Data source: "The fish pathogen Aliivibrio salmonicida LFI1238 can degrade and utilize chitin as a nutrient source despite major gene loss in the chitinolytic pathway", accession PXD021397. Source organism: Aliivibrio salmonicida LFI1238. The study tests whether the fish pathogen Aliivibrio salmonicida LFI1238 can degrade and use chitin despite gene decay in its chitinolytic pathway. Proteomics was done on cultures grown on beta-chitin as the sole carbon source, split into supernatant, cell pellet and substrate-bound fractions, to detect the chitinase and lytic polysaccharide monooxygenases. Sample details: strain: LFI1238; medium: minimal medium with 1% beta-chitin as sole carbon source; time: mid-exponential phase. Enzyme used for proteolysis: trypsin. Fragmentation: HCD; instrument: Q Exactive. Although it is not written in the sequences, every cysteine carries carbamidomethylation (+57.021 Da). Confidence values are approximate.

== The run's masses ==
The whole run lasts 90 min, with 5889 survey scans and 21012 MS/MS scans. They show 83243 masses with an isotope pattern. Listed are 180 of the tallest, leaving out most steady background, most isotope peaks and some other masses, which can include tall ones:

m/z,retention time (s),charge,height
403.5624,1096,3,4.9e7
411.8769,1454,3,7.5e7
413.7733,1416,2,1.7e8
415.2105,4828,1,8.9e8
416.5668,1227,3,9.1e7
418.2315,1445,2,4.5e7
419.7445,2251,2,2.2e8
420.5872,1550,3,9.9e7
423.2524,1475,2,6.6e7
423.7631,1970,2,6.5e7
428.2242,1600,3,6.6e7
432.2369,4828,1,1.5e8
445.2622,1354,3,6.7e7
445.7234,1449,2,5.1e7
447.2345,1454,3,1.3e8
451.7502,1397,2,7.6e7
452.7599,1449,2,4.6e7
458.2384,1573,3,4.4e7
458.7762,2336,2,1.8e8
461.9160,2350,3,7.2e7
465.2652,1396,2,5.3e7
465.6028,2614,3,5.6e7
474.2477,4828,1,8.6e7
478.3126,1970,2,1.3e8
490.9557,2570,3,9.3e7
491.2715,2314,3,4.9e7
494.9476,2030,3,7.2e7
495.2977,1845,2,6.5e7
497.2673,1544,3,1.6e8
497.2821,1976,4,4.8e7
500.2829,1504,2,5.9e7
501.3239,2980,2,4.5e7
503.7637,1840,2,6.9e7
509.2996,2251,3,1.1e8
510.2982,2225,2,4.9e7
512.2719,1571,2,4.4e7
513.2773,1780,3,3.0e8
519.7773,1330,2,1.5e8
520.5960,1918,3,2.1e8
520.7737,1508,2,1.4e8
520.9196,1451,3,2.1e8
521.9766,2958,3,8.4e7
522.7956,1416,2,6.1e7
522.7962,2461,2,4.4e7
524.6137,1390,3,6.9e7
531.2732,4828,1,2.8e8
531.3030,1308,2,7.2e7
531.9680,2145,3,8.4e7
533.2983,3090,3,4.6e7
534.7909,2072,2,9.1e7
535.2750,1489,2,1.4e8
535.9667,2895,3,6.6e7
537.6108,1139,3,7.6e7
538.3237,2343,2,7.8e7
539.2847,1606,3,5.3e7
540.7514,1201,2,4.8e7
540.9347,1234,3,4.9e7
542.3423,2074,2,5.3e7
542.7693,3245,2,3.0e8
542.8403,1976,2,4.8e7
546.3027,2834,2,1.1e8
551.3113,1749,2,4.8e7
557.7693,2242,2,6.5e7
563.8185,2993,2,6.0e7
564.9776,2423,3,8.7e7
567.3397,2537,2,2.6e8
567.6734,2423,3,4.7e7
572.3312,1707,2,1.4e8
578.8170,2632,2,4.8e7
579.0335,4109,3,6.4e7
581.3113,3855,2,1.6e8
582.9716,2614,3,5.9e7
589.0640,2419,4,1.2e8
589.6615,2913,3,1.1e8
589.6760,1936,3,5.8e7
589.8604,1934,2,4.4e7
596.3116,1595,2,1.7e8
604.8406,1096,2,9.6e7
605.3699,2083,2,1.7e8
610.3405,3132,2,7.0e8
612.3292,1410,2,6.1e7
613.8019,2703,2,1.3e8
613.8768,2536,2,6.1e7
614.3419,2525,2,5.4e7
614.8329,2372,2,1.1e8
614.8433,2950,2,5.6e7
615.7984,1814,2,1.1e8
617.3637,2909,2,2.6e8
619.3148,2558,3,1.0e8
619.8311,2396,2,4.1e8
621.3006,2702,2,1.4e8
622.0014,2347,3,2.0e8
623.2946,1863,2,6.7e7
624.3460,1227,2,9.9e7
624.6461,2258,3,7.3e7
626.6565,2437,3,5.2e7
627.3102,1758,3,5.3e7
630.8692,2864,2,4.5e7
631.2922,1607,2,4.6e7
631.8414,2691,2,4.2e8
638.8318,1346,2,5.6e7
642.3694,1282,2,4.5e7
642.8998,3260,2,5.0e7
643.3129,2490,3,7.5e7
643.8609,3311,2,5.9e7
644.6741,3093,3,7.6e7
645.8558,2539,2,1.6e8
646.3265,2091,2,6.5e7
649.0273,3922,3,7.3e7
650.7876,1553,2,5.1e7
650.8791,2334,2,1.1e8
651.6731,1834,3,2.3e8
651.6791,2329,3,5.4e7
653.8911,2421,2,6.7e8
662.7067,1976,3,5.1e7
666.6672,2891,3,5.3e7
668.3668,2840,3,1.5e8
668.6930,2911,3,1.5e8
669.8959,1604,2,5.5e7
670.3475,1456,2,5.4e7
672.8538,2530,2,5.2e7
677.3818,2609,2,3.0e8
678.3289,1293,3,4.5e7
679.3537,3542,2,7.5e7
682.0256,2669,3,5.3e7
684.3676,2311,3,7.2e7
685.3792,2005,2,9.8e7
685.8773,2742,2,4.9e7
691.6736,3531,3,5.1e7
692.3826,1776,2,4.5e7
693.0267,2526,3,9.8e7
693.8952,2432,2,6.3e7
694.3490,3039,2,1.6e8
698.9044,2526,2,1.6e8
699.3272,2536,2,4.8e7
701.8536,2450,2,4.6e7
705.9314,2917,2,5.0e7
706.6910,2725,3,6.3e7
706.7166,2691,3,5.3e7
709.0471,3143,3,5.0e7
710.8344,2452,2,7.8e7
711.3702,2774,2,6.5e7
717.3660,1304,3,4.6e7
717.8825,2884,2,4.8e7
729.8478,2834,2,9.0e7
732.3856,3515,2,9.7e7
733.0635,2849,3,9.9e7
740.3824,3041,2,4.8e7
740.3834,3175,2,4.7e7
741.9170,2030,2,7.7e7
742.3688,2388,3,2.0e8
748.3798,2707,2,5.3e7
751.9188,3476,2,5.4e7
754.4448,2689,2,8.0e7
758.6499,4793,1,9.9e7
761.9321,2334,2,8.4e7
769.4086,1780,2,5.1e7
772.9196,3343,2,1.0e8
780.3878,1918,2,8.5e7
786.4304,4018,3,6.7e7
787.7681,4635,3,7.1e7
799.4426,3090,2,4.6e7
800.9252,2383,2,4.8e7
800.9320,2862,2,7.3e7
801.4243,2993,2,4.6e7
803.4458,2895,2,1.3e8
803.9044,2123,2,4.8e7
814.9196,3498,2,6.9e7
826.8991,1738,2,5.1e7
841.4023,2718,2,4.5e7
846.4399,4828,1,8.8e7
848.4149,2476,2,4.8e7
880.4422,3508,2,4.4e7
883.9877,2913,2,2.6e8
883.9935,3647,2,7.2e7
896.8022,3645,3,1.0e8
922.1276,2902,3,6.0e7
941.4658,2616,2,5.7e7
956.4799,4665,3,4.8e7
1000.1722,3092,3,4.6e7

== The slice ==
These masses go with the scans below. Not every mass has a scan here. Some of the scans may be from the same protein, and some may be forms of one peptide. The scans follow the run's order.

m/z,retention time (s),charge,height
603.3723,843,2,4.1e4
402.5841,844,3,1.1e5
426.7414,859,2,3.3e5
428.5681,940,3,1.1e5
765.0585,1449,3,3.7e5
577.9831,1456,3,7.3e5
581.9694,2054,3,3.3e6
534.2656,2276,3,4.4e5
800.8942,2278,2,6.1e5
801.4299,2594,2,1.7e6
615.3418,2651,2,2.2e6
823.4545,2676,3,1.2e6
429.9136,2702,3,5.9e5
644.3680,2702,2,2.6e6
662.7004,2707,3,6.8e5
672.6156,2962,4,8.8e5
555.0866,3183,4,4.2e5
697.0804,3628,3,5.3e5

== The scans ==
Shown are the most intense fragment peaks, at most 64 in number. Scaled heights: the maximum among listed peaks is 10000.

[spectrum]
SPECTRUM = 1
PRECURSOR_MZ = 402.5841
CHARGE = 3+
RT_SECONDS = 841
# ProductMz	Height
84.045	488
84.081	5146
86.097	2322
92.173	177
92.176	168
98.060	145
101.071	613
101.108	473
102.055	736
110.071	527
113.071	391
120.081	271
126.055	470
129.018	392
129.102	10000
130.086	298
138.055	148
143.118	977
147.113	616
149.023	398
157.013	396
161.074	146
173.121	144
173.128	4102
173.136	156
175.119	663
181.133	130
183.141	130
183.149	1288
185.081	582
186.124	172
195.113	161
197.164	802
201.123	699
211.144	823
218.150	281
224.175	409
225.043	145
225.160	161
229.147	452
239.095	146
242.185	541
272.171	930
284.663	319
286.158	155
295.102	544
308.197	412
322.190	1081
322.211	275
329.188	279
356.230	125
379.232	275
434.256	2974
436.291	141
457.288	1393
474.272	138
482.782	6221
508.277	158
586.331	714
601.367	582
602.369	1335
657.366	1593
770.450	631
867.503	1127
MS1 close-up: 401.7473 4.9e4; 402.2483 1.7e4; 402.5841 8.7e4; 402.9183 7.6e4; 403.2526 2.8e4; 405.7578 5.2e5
Putative peptide: KLPPLAEGKPR, high, 99%
Source protein: Transcriptional regulator, CpxR (cpxR, B6EN63)
Peak annotations: y9 2+ 482.782; imm. K-NH3 84.081; y8 2+ 434.256; imm. L/I 86.097; y6 657.366; y4 457.288; y8 867.503; y9 3+ 322.190; y2 272.171; imm. E 102.055; y5 586.331; y1 175.119; y7 770.450; b2 242.185; imm. E-H2O 84.045; a1 101.108; y4 2+ 229.147; internal LPP 308.197; b2-H2O 224.175; y5-H2O 2+ 284.663; y6 2+ 329.188; b3-NH3 322.211; internal PPLA 379.232; b2-NH3 225.160; internal PPLAE 508.277; b4 436.291; y9-NH3 2+ 474.272

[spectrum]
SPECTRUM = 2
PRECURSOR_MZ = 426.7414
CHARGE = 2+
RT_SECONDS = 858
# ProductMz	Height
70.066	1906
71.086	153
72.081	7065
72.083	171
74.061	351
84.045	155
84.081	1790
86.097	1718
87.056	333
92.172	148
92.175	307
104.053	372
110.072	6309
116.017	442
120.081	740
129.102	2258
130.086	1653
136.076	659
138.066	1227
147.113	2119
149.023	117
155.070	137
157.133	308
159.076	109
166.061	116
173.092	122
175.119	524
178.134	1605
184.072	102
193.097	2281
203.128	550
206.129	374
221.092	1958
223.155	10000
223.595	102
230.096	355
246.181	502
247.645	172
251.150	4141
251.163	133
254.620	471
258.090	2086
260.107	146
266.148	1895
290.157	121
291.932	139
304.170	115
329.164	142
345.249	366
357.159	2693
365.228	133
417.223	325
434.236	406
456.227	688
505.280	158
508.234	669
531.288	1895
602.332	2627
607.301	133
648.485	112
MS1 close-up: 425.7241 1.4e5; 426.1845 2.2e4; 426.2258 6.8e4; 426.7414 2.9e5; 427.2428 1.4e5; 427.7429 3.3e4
Putative peptide: HIPCVVK, high, 99%
Source protein: Probable chromosome-partitioning protein ParB (VSAL_I3067, B6EHU5)
Peak annotations: a2 223.155; imm. V 72.081; imm. H 110.072; b2 251.150; internal PCV 357.159; y5 602.332; y1-H2O 129.102; y1 147.113; internal PC 258.090; imm. P 70.066; imm. K-NH3 84.081; imm. L/I 86.097; y1-NH3 130.086; internal PCVV 456.227; b4 508.234; y2 246.181; b4 2+ 254.620; y3 345.249; internal PC-CO 230.096; y4 505.280; internal CV 260.107; b5 607.301

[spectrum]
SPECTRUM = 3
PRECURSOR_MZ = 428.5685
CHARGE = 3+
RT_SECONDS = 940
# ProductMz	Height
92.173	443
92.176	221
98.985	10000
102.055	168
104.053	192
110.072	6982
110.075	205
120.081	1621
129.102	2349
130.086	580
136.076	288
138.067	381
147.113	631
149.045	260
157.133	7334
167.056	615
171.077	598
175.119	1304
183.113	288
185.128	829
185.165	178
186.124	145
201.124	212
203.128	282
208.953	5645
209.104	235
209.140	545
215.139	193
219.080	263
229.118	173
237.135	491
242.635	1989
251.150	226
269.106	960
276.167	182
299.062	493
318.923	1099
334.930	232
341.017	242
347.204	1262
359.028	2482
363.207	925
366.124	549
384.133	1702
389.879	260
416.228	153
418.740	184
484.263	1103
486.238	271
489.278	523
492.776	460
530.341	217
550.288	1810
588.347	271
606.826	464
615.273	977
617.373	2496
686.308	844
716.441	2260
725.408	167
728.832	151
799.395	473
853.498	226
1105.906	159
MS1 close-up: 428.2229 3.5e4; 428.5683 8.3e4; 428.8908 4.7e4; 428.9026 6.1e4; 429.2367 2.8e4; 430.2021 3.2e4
Putative peptide: AIDMHVSNLRK, high, 99%
Source protein: Transcriptional regulator, CpxR (cpxR, B6EN63)
Peak annotations: a2 157.133; imm. H 110.072; y5 617.373; y1-H2O 129.102; y6 716.441; y9 2+ 550.288; internal DMH 384.133; y8-NH3 2+ 484.263; b2 185.128; y1 147.113; y1-NH3 130.086; y10 2+ 606.826; y8 2+ 492.776; y7 853.498; y4 530.341; imm. M 104.053; y7-NH3 2+ 418.740
Another precursor seems to contribute: DRVEDALHATR, 3+, precursor 428.22. Ions: y1 175.119; y2 276.167; y3 347.204; b5 615.273; b6 686.308; b7 799.395

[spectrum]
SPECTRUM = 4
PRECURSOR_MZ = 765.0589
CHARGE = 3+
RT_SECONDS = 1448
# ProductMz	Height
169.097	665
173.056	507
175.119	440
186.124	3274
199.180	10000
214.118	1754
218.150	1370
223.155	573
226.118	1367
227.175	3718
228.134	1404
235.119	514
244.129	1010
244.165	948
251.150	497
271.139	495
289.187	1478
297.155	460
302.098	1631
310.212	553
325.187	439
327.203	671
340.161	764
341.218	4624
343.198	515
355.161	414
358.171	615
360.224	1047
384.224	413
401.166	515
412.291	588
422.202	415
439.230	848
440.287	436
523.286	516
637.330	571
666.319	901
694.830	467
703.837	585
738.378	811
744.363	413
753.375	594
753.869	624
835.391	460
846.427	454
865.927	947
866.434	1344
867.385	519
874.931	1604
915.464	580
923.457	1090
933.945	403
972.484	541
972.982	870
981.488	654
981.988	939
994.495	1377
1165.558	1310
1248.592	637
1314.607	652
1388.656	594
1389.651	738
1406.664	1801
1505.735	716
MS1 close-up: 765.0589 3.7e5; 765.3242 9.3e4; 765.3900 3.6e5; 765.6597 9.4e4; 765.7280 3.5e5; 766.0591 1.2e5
Putative peptide: no confident match

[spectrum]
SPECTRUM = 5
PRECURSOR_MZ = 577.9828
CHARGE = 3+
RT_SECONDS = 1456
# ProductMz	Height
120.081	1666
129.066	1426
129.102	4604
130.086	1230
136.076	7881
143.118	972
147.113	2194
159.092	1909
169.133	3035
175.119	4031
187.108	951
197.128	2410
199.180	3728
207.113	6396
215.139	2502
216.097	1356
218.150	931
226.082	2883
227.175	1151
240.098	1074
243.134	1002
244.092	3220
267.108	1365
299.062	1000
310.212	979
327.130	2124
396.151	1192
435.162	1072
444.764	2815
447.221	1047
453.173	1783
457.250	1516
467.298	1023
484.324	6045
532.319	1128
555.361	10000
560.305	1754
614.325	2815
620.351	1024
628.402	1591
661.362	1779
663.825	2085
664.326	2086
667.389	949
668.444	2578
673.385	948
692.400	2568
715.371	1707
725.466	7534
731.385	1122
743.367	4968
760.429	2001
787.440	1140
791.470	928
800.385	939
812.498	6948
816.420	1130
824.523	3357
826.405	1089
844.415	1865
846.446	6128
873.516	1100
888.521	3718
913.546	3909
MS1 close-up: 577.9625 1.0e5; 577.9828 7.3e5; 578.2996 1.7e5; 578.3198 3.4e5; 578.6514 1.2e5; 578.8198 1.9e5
Putative peptide: LRETNETPVLM[Oxidation]LTAK, high, 99%
Source protein: Transcriptional regulator, CpxR (cpxR, B6EN63)
Peak annotations: b6 743.367; y1-H2O 129.102; y8 888.521; y8-CH4SO 824.523; y8 2+ 444.764; b5 614.325; y6 692.400; y1 147.113; b7 844.415; a6 715.371; y6-CH4SO 628.402; y1-NH3 130.086; a7 816.420; b7-H2O 826.405; y2 218.150; y7 791.470
Another precursor seems to contribute: ENTSGIAPLVR, 2+, precursor 578.82. Ions: y1 175.119; b2 244.092; y4 484.324; y5 555.361; y6 668.444; y7 725.466; y8 812.498; y9 913.546

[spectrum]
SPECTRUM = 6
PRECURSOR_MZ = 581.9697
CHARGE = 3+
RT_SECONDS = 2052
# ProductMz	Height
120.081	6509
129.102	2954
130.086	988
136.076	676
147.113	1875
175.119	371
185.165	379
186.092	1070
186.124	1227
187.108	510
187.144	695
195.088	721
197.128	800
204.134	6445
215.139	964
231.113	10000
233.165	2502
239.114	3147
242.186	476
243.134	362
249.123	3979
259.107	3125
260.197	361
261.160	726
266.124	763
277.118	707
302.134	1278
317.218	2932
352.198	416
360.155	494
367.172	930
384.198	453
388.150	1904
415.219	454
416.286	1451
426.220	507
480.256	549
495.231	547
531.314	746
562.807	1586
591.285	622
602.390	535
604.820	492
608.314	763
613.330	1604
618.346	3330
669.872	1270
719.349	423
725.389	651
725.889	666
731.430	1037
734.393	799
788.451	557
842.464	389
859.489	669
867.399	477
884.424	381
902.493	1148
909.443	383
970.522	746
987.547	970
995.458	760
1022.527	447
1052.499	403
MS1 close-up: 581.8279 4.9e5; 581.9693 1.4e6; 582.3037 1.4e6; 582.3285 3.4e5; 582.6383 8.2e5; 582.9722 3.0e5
Putative peptide: EFELTHQQISDVIGK, high, 99%
Source protein: Probable chromosome-partitioning protein ParB (VSAL_I3067, B6EHU5)
Peak annotations: imm. F 120.081; y2 204.134; a2 249.123; y6 618.346; internal TH 239.114; b2-H2O 259.107; y1-H2O 129.102; y3 317.218; b3-H2O 388.150; y1 147.113; y11 2+ 613.330; y10 2+ 562.807; y4 416.286; internal SDV 302.134; y12 2+ 669.872; y2-H2O 186.124; y7 731.430; y1-NH3 130.086; y9 987.547; internal LT 215.139; internal THQ 367.172; internal LT-H2O 197.128; y13 2+ 734.393; internal HQ 266.124; b8-H2O 995.458; y5 531.314; y9-NH3 970.522; b2 277.118; internal LT-CO 187.144; y8 859.489; y13-H2O 2+ iso1 725.889; y13-H2O 2+ 725.389; internal LTHQ 480.256; internal THQQ 495.231; y2-NH3 187.108; y11-NH3 2+ 604.820; b7-H2O 867.399; internal ISDV 415.219; internal LTH 352.198; y8-NH3 842.464; internal EL 243.134

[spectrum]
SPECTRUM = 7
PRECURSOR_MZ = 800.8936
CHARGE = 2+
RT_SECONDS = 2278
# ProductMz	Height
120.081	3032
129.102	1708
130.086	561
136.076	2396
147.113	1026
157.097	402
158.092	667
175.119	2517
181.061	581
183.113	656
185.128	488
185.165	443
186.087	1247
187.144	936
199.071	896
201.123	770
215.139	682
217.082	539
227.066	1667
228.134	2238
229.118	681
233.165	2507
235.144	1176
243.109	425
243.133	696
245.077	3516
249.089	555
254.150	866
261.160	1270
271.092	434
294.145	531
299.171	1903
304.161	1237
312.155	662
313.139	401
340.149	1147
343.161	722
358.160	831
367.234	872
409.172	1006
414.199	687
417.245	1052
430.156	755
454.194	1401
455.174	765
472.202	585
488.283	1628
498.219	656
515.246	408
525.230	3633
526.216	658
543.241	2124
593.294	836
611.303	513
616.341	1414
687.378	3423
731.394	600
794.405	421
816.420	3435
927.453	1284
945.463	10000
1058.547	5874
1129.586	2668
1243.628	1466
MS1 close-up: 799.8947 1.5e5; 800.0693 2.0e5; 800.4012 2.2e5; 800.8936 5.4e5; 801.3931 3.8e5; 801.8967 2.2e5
Putative peptide: EDLNAIEEAQALER, high, 99%
Source protein: Probable chromosome-partitioning protein ParB (VSAL_I3067, B6EHU5)
Peak annotations: y8 945.463; y9 1058.547; b5-H2O 525.230; b2 245.077; y7 816.420; y6 687.378; y10 1129.586; y1 175.119; internal LN 228.134; b5 543.241; internal LNA 299.171; b2-H2O 227.066; y4 488.283; y11 1243.628; y5 616.341; b4-H2O 454.194; y8-H2O 927.453; internal NA 186.087; y2 304.161; b3-H2O 340.149; y3 417.245; b3 358.160; internal DL-CO 201.123; b4-NH3 455.174; internal DLN 343.161; internal IE 243.133; internal DLNA 414.199; internal IE-CO 215.139; internal DL 229.118; y1-NH3 158.092; b5-NH3 526.216; b4 472.202; a2 217.082; internal AI 185.128; a5 515.246

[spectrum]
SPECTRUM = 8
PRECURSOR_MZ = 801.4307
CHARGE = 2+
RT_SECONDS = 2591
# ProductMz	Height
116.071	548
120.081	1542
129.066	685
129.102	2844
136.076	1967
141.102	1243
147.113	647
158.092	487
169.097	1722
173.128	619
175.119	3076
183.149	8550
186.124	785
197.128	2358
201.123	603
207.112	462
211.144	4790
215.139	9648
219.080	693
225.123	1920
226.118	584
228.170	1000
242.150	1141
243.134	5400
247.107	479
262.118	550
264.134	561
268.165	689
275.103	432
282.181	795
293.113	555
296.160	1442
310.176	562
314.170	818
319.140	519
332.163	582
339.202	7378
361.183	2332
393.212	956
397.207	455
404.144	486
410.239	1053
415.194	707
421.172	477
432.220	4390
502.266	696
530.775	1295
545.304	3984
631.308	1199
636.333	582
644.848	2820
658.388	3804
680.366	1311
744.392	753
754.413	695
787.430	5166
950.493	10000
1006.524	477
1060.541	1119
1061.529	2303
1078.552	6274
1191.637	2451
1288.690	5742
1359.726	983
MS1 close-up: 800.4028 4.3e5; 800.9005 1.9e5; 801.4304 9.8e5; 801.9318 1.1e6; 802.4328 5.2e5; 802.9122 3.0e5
Putative peptide: EIAPLQYEIIAGER, high, 99%
Source protein: Probable chromosome-partitioning protein ParB (VSAL_I3067, B6EHU5)
Peak annotations: y8 950.493; a2 215.139; internal PL-CO 183.149; internal PLQ 339.202; y9 1078.552; y11 1288.690; b2 243.134; y7 787.430; internal PL 211.144; y4 432.220; y5 545.304; y6 658.388; y1 175.119; y11 2+ 644.848; y10 1191.637; y3 361.183; y9-NH3 1061.529; imm. Y 136.076; b2-H2O 225.123; internal AP 169.097; b3-H2O 296.160; y12 2+ 680.366; y9-H2O 2+ 530.775; internal AP-CO 141.102; internal PLQYE 631.308; internal LQ 242.150; y9-H2O 1060.541; internal APLQ 410.239; y12 1359.726; b4-H2O 393.212; b3 314.170; internal IAP 282.181; internal PLQYEI 744.392; y4-NH3 415.194; internal PLQY 502.266; internal AG 129.066; y11-NH3 2+ 636.333; internal YE 293.113; y1-NH3 158.092; internal QYE 421.172; internal YE-H2O 275.103

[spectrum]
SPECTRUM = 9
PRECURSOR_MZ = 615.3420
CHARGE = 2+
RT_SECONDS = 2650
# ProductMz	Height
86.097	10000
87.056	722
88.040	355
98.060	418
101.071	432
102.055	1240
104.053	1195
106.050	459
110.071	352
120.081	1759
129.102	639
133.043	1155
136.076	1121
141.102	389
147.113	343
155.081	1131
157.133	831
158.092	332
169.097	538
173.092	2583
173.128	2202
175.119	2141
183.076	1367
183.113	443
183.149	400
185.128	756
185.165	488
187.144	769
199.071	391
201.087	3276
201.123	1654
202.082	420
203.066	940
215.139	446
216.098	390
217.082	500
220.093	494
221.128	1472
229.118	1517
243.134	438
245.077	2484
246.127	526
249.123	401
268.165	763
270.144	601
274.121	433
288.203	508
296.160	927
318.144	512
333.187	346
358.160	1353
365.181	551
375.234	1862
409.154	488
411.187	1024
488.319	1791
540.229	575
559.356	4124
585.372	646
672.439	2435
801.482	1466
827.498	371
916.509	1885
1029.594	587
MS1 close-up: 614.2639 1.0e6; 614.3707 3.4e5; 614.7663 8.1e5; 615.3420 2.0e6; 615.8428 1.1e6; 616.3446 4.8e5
Putative peptide: EALDELALSIR, high, 99%
Source protein: Probable chromosome-partitioning protein ParB (VSAL_I3067, B6EHU5)
Peak annotations: imm. L/I 86.097; y5 559.356; b2 201.087; a2 173.092; internal DE 245.077; y6 672.439; internal LS-CO 173.128; y1 175.119; y8 916.509; y3 375.234; y4 488.319; internal LS 201.123; internal LD 229.118; y7 801.482; b2-H2O 183.076; internal LDE 358.160; a1 102.055; b4-H2O 411.187; b3-H2O 296.160; internal AL-CO 157.133; internal AL 185.128; y9 1029.594; b5-H2O 540.229; y2 288.203; internal DE-CO 217.082; internal EL-CO 215.139; internal LS-H2O 183.113; internal EL 243.134; imm. D 88.040; y1-NH3 158.092

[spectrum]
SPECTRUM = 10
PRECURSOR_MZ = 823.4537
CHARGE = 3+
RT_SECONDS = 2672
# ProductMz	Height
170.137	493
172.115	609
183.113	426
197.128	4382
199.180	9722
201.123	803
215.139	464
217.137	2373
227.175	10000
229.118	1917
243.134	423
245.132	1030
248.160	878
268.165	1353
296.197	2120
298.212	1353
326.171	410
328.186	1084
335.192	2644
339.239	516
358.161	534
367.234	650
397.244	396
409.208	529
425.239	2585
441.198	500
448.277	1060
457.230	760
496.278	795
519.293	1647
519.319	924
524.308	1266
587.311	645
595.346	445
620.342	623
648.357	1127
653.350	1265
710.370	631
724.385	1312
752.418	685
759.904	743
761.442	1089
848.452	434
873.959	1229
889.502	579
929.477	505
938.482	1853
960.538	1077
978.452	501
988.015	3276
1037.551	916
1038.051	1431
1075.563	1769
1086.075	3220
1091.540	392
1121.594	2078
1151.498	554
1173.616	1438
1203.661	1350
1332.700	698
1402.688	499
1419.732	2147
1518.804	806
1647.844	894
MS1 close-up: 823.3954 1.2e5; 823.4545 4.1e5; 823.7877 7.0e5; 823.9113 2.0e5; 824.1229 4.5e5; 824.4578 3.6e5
Putative peptide: LLAPVVEVEVSEKDAQIEALSTK, high, 99%
Source protein: Probable chromosome-partitioning protein ParB (VSAL_I3067, B6EHU5)
Peak annotations: b2 227.175; a2 199.180; internal PV 197.128; y18 2+ 988.015; y20 2+ 1086.075; y3 335.192; internal PVVE 425.239; y13 1419.732; internal PVV 296.197; y21 2+ 1121.594; internal VE 229.118; y17 2+ 938.482; y10 1075.563; y19 2+ iso1 1038.051; internal APV 268.165; b3 298.212; y11 1203.661; y20 3+ 724.385; internal PVVEV 524.308; internal PVVEVE 653.350; y16 2+ 873.959; y6 648.357; y7 761.442; internal VVE 328.186; y9 960.538; y4 448.277; y5 519.319; y19 2+ 1037.551; y15 1647.844; y2 248.160; y14 1518.804; internal LS 201.123; internal VEVE 457.230; y14 2+ 759.904; y12 1332.700; internal APVV 367.234; y13 2+ 710.370; y8 889.502; internal EVE 358.161; y17-H2O 2+ 929.477; internal IE-CO 215.139; internal LS-H2O 183.113; internal IE 243.134
Another precursor seems to contribute: MINDPDLDITPFQK, 2+, precursor 823.91. Ions: b2 245.132; y4 519.293; y5 620.342; y7 848.452; y10 1173.616; y12 1402.688

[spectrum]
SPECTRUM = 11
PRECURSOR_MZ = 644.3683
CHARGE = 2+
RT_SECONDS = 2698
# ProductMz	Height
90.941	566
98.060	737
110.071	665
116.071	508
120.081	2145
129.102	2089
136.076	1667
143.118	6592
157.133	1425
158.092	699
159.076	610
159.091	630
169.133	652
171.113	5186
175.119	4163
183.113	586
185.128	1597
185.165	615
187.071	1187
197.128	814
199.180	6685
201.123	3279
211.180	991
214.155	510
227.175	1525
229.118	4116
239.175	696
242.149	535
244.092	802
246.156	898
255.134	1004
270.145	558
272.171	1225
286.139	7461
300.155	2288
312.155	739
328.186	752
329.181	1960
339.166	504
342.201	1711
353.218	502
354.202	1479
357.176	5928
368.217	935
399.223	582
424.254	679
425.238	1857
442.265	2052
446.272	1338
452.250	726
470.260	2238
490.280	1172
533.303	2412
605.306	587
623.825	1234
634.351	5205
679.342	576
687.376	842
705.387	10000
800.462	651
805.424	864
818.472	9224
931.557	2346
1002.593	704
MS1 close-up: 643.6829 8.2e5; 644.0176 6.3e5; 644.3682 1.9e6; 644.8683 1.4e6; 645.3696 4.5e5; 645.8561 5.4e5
Putative peptide: GLDALLATSSLAR, high, 99%
Source protein: Probable chromosome-partitioning protein ParB (VSAL_I3067, B6EHU5)
Peak annotations: y7 705.387; y8 818.472; b3 286.139; a2 143.118; b4 357.176; y6 634.351; b2 171.113; y1 175.119; internal LD 229.118; internal SL 201.123; y5 533.303; y9 931.557; internal LDA 300.155; b5 470.260; a5 442.265; a4 329.181; internal AL 185.128; internal AL-CO 157.133; y4 446.272; internal DA 187.071; y2 246.156; y7-H2O 687.376; b5-H2O 452.250; y10 1002.593; y1-NH3 158.092; y8-H2O 800.462; internal DA-CO 159.076; internal SL-H2O 183.113; b4-H2O 339.166
Another precursor seems to contribute: LIDIVEPTDKTVDALMR, 3+, precursor 643.68. Ions: b2 227.175; b3 342.201; y4 490.280; y5 605.306; y7 805.424

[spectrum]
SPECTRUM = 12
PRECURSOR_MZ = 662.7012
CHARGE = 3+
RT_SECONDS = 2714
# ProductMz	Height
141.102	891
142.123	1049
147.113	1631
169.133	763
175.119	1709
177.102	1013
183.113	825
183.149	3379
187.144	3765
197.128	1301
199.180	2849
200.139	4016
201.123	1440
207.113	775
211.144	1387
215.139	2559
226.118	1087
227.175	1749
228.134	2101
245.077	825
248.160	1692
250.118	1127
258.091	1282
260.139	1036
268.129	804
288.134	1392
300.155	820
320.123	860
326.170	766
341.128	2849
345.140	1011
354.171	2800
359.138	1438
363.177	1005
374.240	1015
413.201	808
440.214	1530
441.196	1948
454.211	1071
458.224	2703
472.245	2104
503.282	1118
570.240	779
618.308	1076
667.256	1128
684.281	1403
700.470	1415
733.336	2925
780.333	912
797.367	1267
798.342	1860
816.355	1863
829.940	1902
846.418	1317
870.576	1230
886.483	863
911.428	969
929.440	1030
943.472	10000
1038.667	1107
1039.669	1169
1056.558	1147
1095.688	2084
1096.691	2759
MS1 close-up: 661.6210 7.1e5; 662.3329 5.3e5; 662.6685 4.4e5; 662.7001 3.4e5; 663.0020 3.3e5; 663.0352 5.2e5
Putative peptide: LTISFDEAHKLEQLITK, fairly high, 90%
Source protein: Probable chromosome-partitioning protein ParB (VSAL_I3067, B6EHU5)
Peak annotations: a2 187.144; b2 215.139; y14 2+ 829.940; y2 248.160; y1 147.113; b2-H2O 197.128; y15 2+ 886.483
Another precursor seems to contribute: QTDIPCTIIPIDDENIK, 3+, precursor 662.34. Ions: b3 345.140; y3 374.240; b4 458.224; y4 503.282; y5 618.308; y6 733.336; b7 816.355; y7 846.418; b8 929.440; y8 943.472; y9 1056.558

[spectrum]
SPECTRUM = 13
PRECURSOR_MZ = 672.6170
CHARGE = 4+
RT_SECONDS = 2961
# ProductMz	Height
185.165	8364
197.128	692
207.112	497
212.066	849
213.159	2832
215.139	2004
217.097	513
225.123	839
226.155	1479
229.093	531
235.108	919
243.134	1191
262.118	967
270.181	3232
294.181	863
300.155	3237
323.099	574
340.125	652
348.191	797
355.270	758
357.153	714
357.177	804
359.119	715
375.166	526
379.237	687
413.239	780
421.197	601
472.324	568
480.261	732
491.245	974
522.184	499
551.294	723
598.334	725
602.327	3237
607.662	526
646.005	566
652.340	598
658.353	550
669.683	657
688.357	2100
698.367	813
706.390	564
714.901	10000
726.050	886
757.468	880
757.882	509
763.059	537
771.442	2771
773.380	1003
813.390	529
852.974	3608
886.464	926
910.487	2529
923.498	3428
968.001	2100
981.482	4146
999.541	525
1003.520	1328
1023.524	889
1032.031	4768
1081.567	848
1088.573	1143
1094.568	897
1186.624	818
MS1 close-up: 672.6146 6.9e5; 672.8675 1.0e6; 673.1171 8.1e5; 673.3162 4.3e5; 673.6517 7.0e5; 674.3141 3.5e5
Putative peptide: VIGLELGADDYLPKPFSDRELLAR, high, 99%
Source protein: Transcriptional regulator, CpxR (cpxR, B6EN63)
Peak annotations: y12 2+ 714.901; a2 185.165; y18 2+ 1032.031; y14 2+ 852.974; internal GLE 300.155; y10 2+ 602.327; b3 270.181; b2 213.159; y13 2+ 771.442; y15 2+ 910.487; y18 3+ 688.357; y16 2+ 968.001; internal LE-CO 215.139; internal PK 226.155; y17 2+ 1003.520; internal LE 243.134; y19 2+ 1088.573; internal FS 235.108; y18-NH3 2+ 1023.524; y19 3+ 726.050; y6 757.468; internal LE-H2O 225.123; y10-NH3 1186.624; internal LGAD 357.177; internal IGLE 413.239; internal GADD 359.119; y6 2+ 379.237; y4 472.324; y12-NH3 2+ 706.390; internal FS-H2O 217.097; internal FS-CO 207.112

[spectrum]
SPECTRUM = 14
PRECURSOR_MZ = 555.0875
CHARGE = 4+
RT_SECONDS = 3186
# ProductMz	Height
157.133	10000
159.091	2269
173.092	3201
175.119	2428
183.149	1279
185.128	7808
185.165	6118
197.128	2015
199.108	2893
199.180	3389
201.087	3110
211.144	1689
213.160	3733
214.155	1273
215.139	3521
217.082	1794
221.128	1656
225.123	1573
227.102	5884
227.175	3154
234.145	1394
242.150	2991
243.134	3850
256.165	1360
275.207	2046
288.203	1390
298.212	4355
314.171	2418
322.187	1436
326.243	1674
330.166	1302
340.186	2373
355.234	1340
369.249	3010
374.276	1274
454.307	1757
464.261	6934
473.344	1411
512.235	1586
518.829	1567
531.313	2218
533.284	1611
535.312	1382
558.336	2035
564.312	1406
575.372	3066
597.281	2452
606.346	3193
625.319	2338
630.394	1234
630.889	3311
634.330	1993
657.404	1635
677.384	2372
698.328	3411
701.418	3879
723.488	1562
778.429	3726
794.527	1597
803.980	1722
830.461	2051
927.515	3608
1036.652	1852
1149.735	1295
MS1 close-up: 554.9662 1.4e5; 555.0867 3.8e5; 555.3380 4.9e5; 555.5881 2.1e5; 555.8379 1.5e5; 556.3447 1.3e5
Putative peptide: ALLALESELQIELAHIVVKK, high, 99%
Source protein: Probable chromosome-partitioning protein ParB (VSAL_I3067, B6EHU5)
Peak annotations: a2 157.133; b2 185.128; b3 298.212; y11-NH3 2+ 630.889; y10 2+ 575.372; b4 369.249; y2 275.207; y9 1036.652; y8 2+ 454.307; y14 2+ 803.980; y7 794.527; y9 2+ 518.829; y6 723.488; internal LAH 322.187; y4 473.344; internal LQI 355.234; internal LES 330.166; y10 1149.735; y3 374.276; y11-H2O 2+ 630.394
Another precursor seems to contribute: AELMMPLVTAATSLSK, 3+, precursor 554.97. Ions: b2 201.087; y2 234.145; b3 314.171; y6 606.346; y7 677.384; y8 778.429

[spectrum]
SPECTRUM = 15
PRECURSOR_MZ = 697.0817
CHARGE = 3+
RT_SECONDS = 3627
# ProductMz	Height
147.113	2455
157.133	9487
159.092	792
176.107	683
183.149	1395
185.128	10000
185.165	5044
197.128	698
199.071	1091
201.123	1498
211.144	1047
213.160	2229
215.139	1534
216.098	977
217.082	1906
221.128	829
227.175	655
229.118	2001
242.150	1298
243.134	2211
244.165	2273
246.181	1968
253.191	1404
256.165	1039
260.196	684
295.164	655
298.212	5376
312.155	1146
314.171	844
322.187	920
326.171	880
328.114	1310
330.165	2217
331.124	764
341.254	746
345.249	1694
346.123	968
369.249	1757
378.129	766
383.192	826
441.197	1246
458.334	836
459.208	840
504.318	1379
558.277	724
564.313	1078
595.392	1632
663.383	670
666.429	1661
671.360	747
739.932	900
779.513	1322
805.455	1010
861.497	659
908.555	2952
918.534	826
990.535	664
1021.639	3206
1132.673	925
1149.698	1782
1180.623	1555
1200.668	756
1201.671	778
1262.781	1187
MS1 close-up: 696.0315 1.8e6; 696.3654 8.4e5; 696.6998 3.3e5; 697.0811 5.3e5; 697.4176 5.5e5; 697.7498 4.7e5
Relative to scan 14, this peptide measures about 128.10 Da lighter. The peaks in common include scan 14's b2, b3 and b4. Shifted by that mass: that scan's y2 to 147.113 (y1 here), y3 to 246.181 (y2 here), y4 to 345.249 (y3 here), y6 to 595.392 (y5 here), y7 to 666.429 (y6 here).
Putative peptide: ALLALESELQIELAHIVVK, high, 99%
Source protein: Probable chromosome-partitioning protein ParB (VSAL_I3067, B6EHU5)
Peak annotations: b2 185.128; a2 157.133; b3 298.212; internal IV-CO 185.165; y9 1021.639; y8 908.555; y1 147.113; internal IV 213.160; internal LES 330.165; internal LE 243.134; y2 246.181; internal ES 217.082; y10 1149.698; b4 369.249; y3 345.249; y6 666.429; y5 595.392; internal LE-CO 215.139; y7 779.513; internal ESE-H2O 328.114; internal LQ 242.150; y11 1262.781; internal LES-H2O 312.155; internal ES-H2O 199.071; internal ESE 346.123; y10-NH3 1132.673; internal LAH 322.187; y13 2+ 739.932; internal ALE 314.171; internal LESE 459.208; y4 458.334; a4 341.254; internal LL 227.175

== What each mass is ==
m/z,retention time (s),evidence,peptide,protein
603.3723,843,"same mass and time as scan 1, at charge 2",KLPPLAEGKPR,cpxR
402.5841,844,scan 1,KLPPLAEGKPR,cpxR
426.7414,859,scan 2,HIPCVVK,Probable chromosome-partitioning protein ParB (B6EHU5)
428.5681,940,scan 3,AIDMHVSNLRK,cpxR
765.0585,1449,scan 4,unlabelled,-
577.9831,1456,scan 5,LRETNETPVLM[Oxidation]LTAK,cpxR
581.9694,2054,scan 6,EFELTHQQISDVIGK,Probable chromosome-partitioning protein ParB (B6EHU5)
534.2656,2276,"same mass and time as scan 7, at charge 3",EDLNAIEEAQALER,Probable chromosome-partitioning protein ParB (B6EHU5)
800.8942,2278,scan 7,EDLNAIEEAQALER,Probable chromosome-partitioning protein ParB (B6EHU5)
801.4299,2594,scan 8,EIAPLQYEIIAGER,Probable chromosome-partitioning protein ParB (B6EHU5)
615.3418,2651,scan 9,EALDELALSIR,Probable chromosome-partitioning protein ParB (B6EHU5)
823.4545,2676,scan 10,LLAPVVEVEVSEKDAQIEALSTK,Probable chromosome-partitioning protein ParB (B6EHU5)
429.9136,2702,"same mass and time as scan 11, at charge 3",GLDALLATSSLAR,Probable chromosome-partitioning protein ParB (B6EHU5)
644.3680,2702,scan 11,GLDALLATSSLAR,Probable chromosome-partitioning protein ParB (B6EHU5)
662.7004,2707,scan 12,LTISFDEAHKLEQLITK,Probable chromosome-partitioning protein ParB (B6EHU5)
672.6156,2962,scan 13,VIGLELGADDYLPKPFSDRELLAR,cpxR
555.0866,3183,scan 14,ALLALESELQIELAHIVVKK,Probable chromosome-partitioning protein ParB (B6EHU5)
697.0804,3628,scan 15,ALLALESELQIELAHIVVK,Probable chromosome-partitioning protein ParB (B6EHU5)

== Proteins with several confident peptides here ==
- Scans 1, 3, 5 and 13: 4 peptides of Transcriptional regulator, CpxR (cpxR, B6EN63). These scans cover residues 66-80, 87-110 and 192-213 of its 227 residues.
- Scans 2, 6, 7, 8, 9, 10, 11, 12, 14 and 15: 10 peptides of Probable chromosome-partitioning protein ParB (VSAL_I3067, B6EHU5). These scans cover residues 10-22, 62-72, 84-97, 109-115, 134-147, 151-165, 199-218, 232-254 and 275-291 of its 294 residues.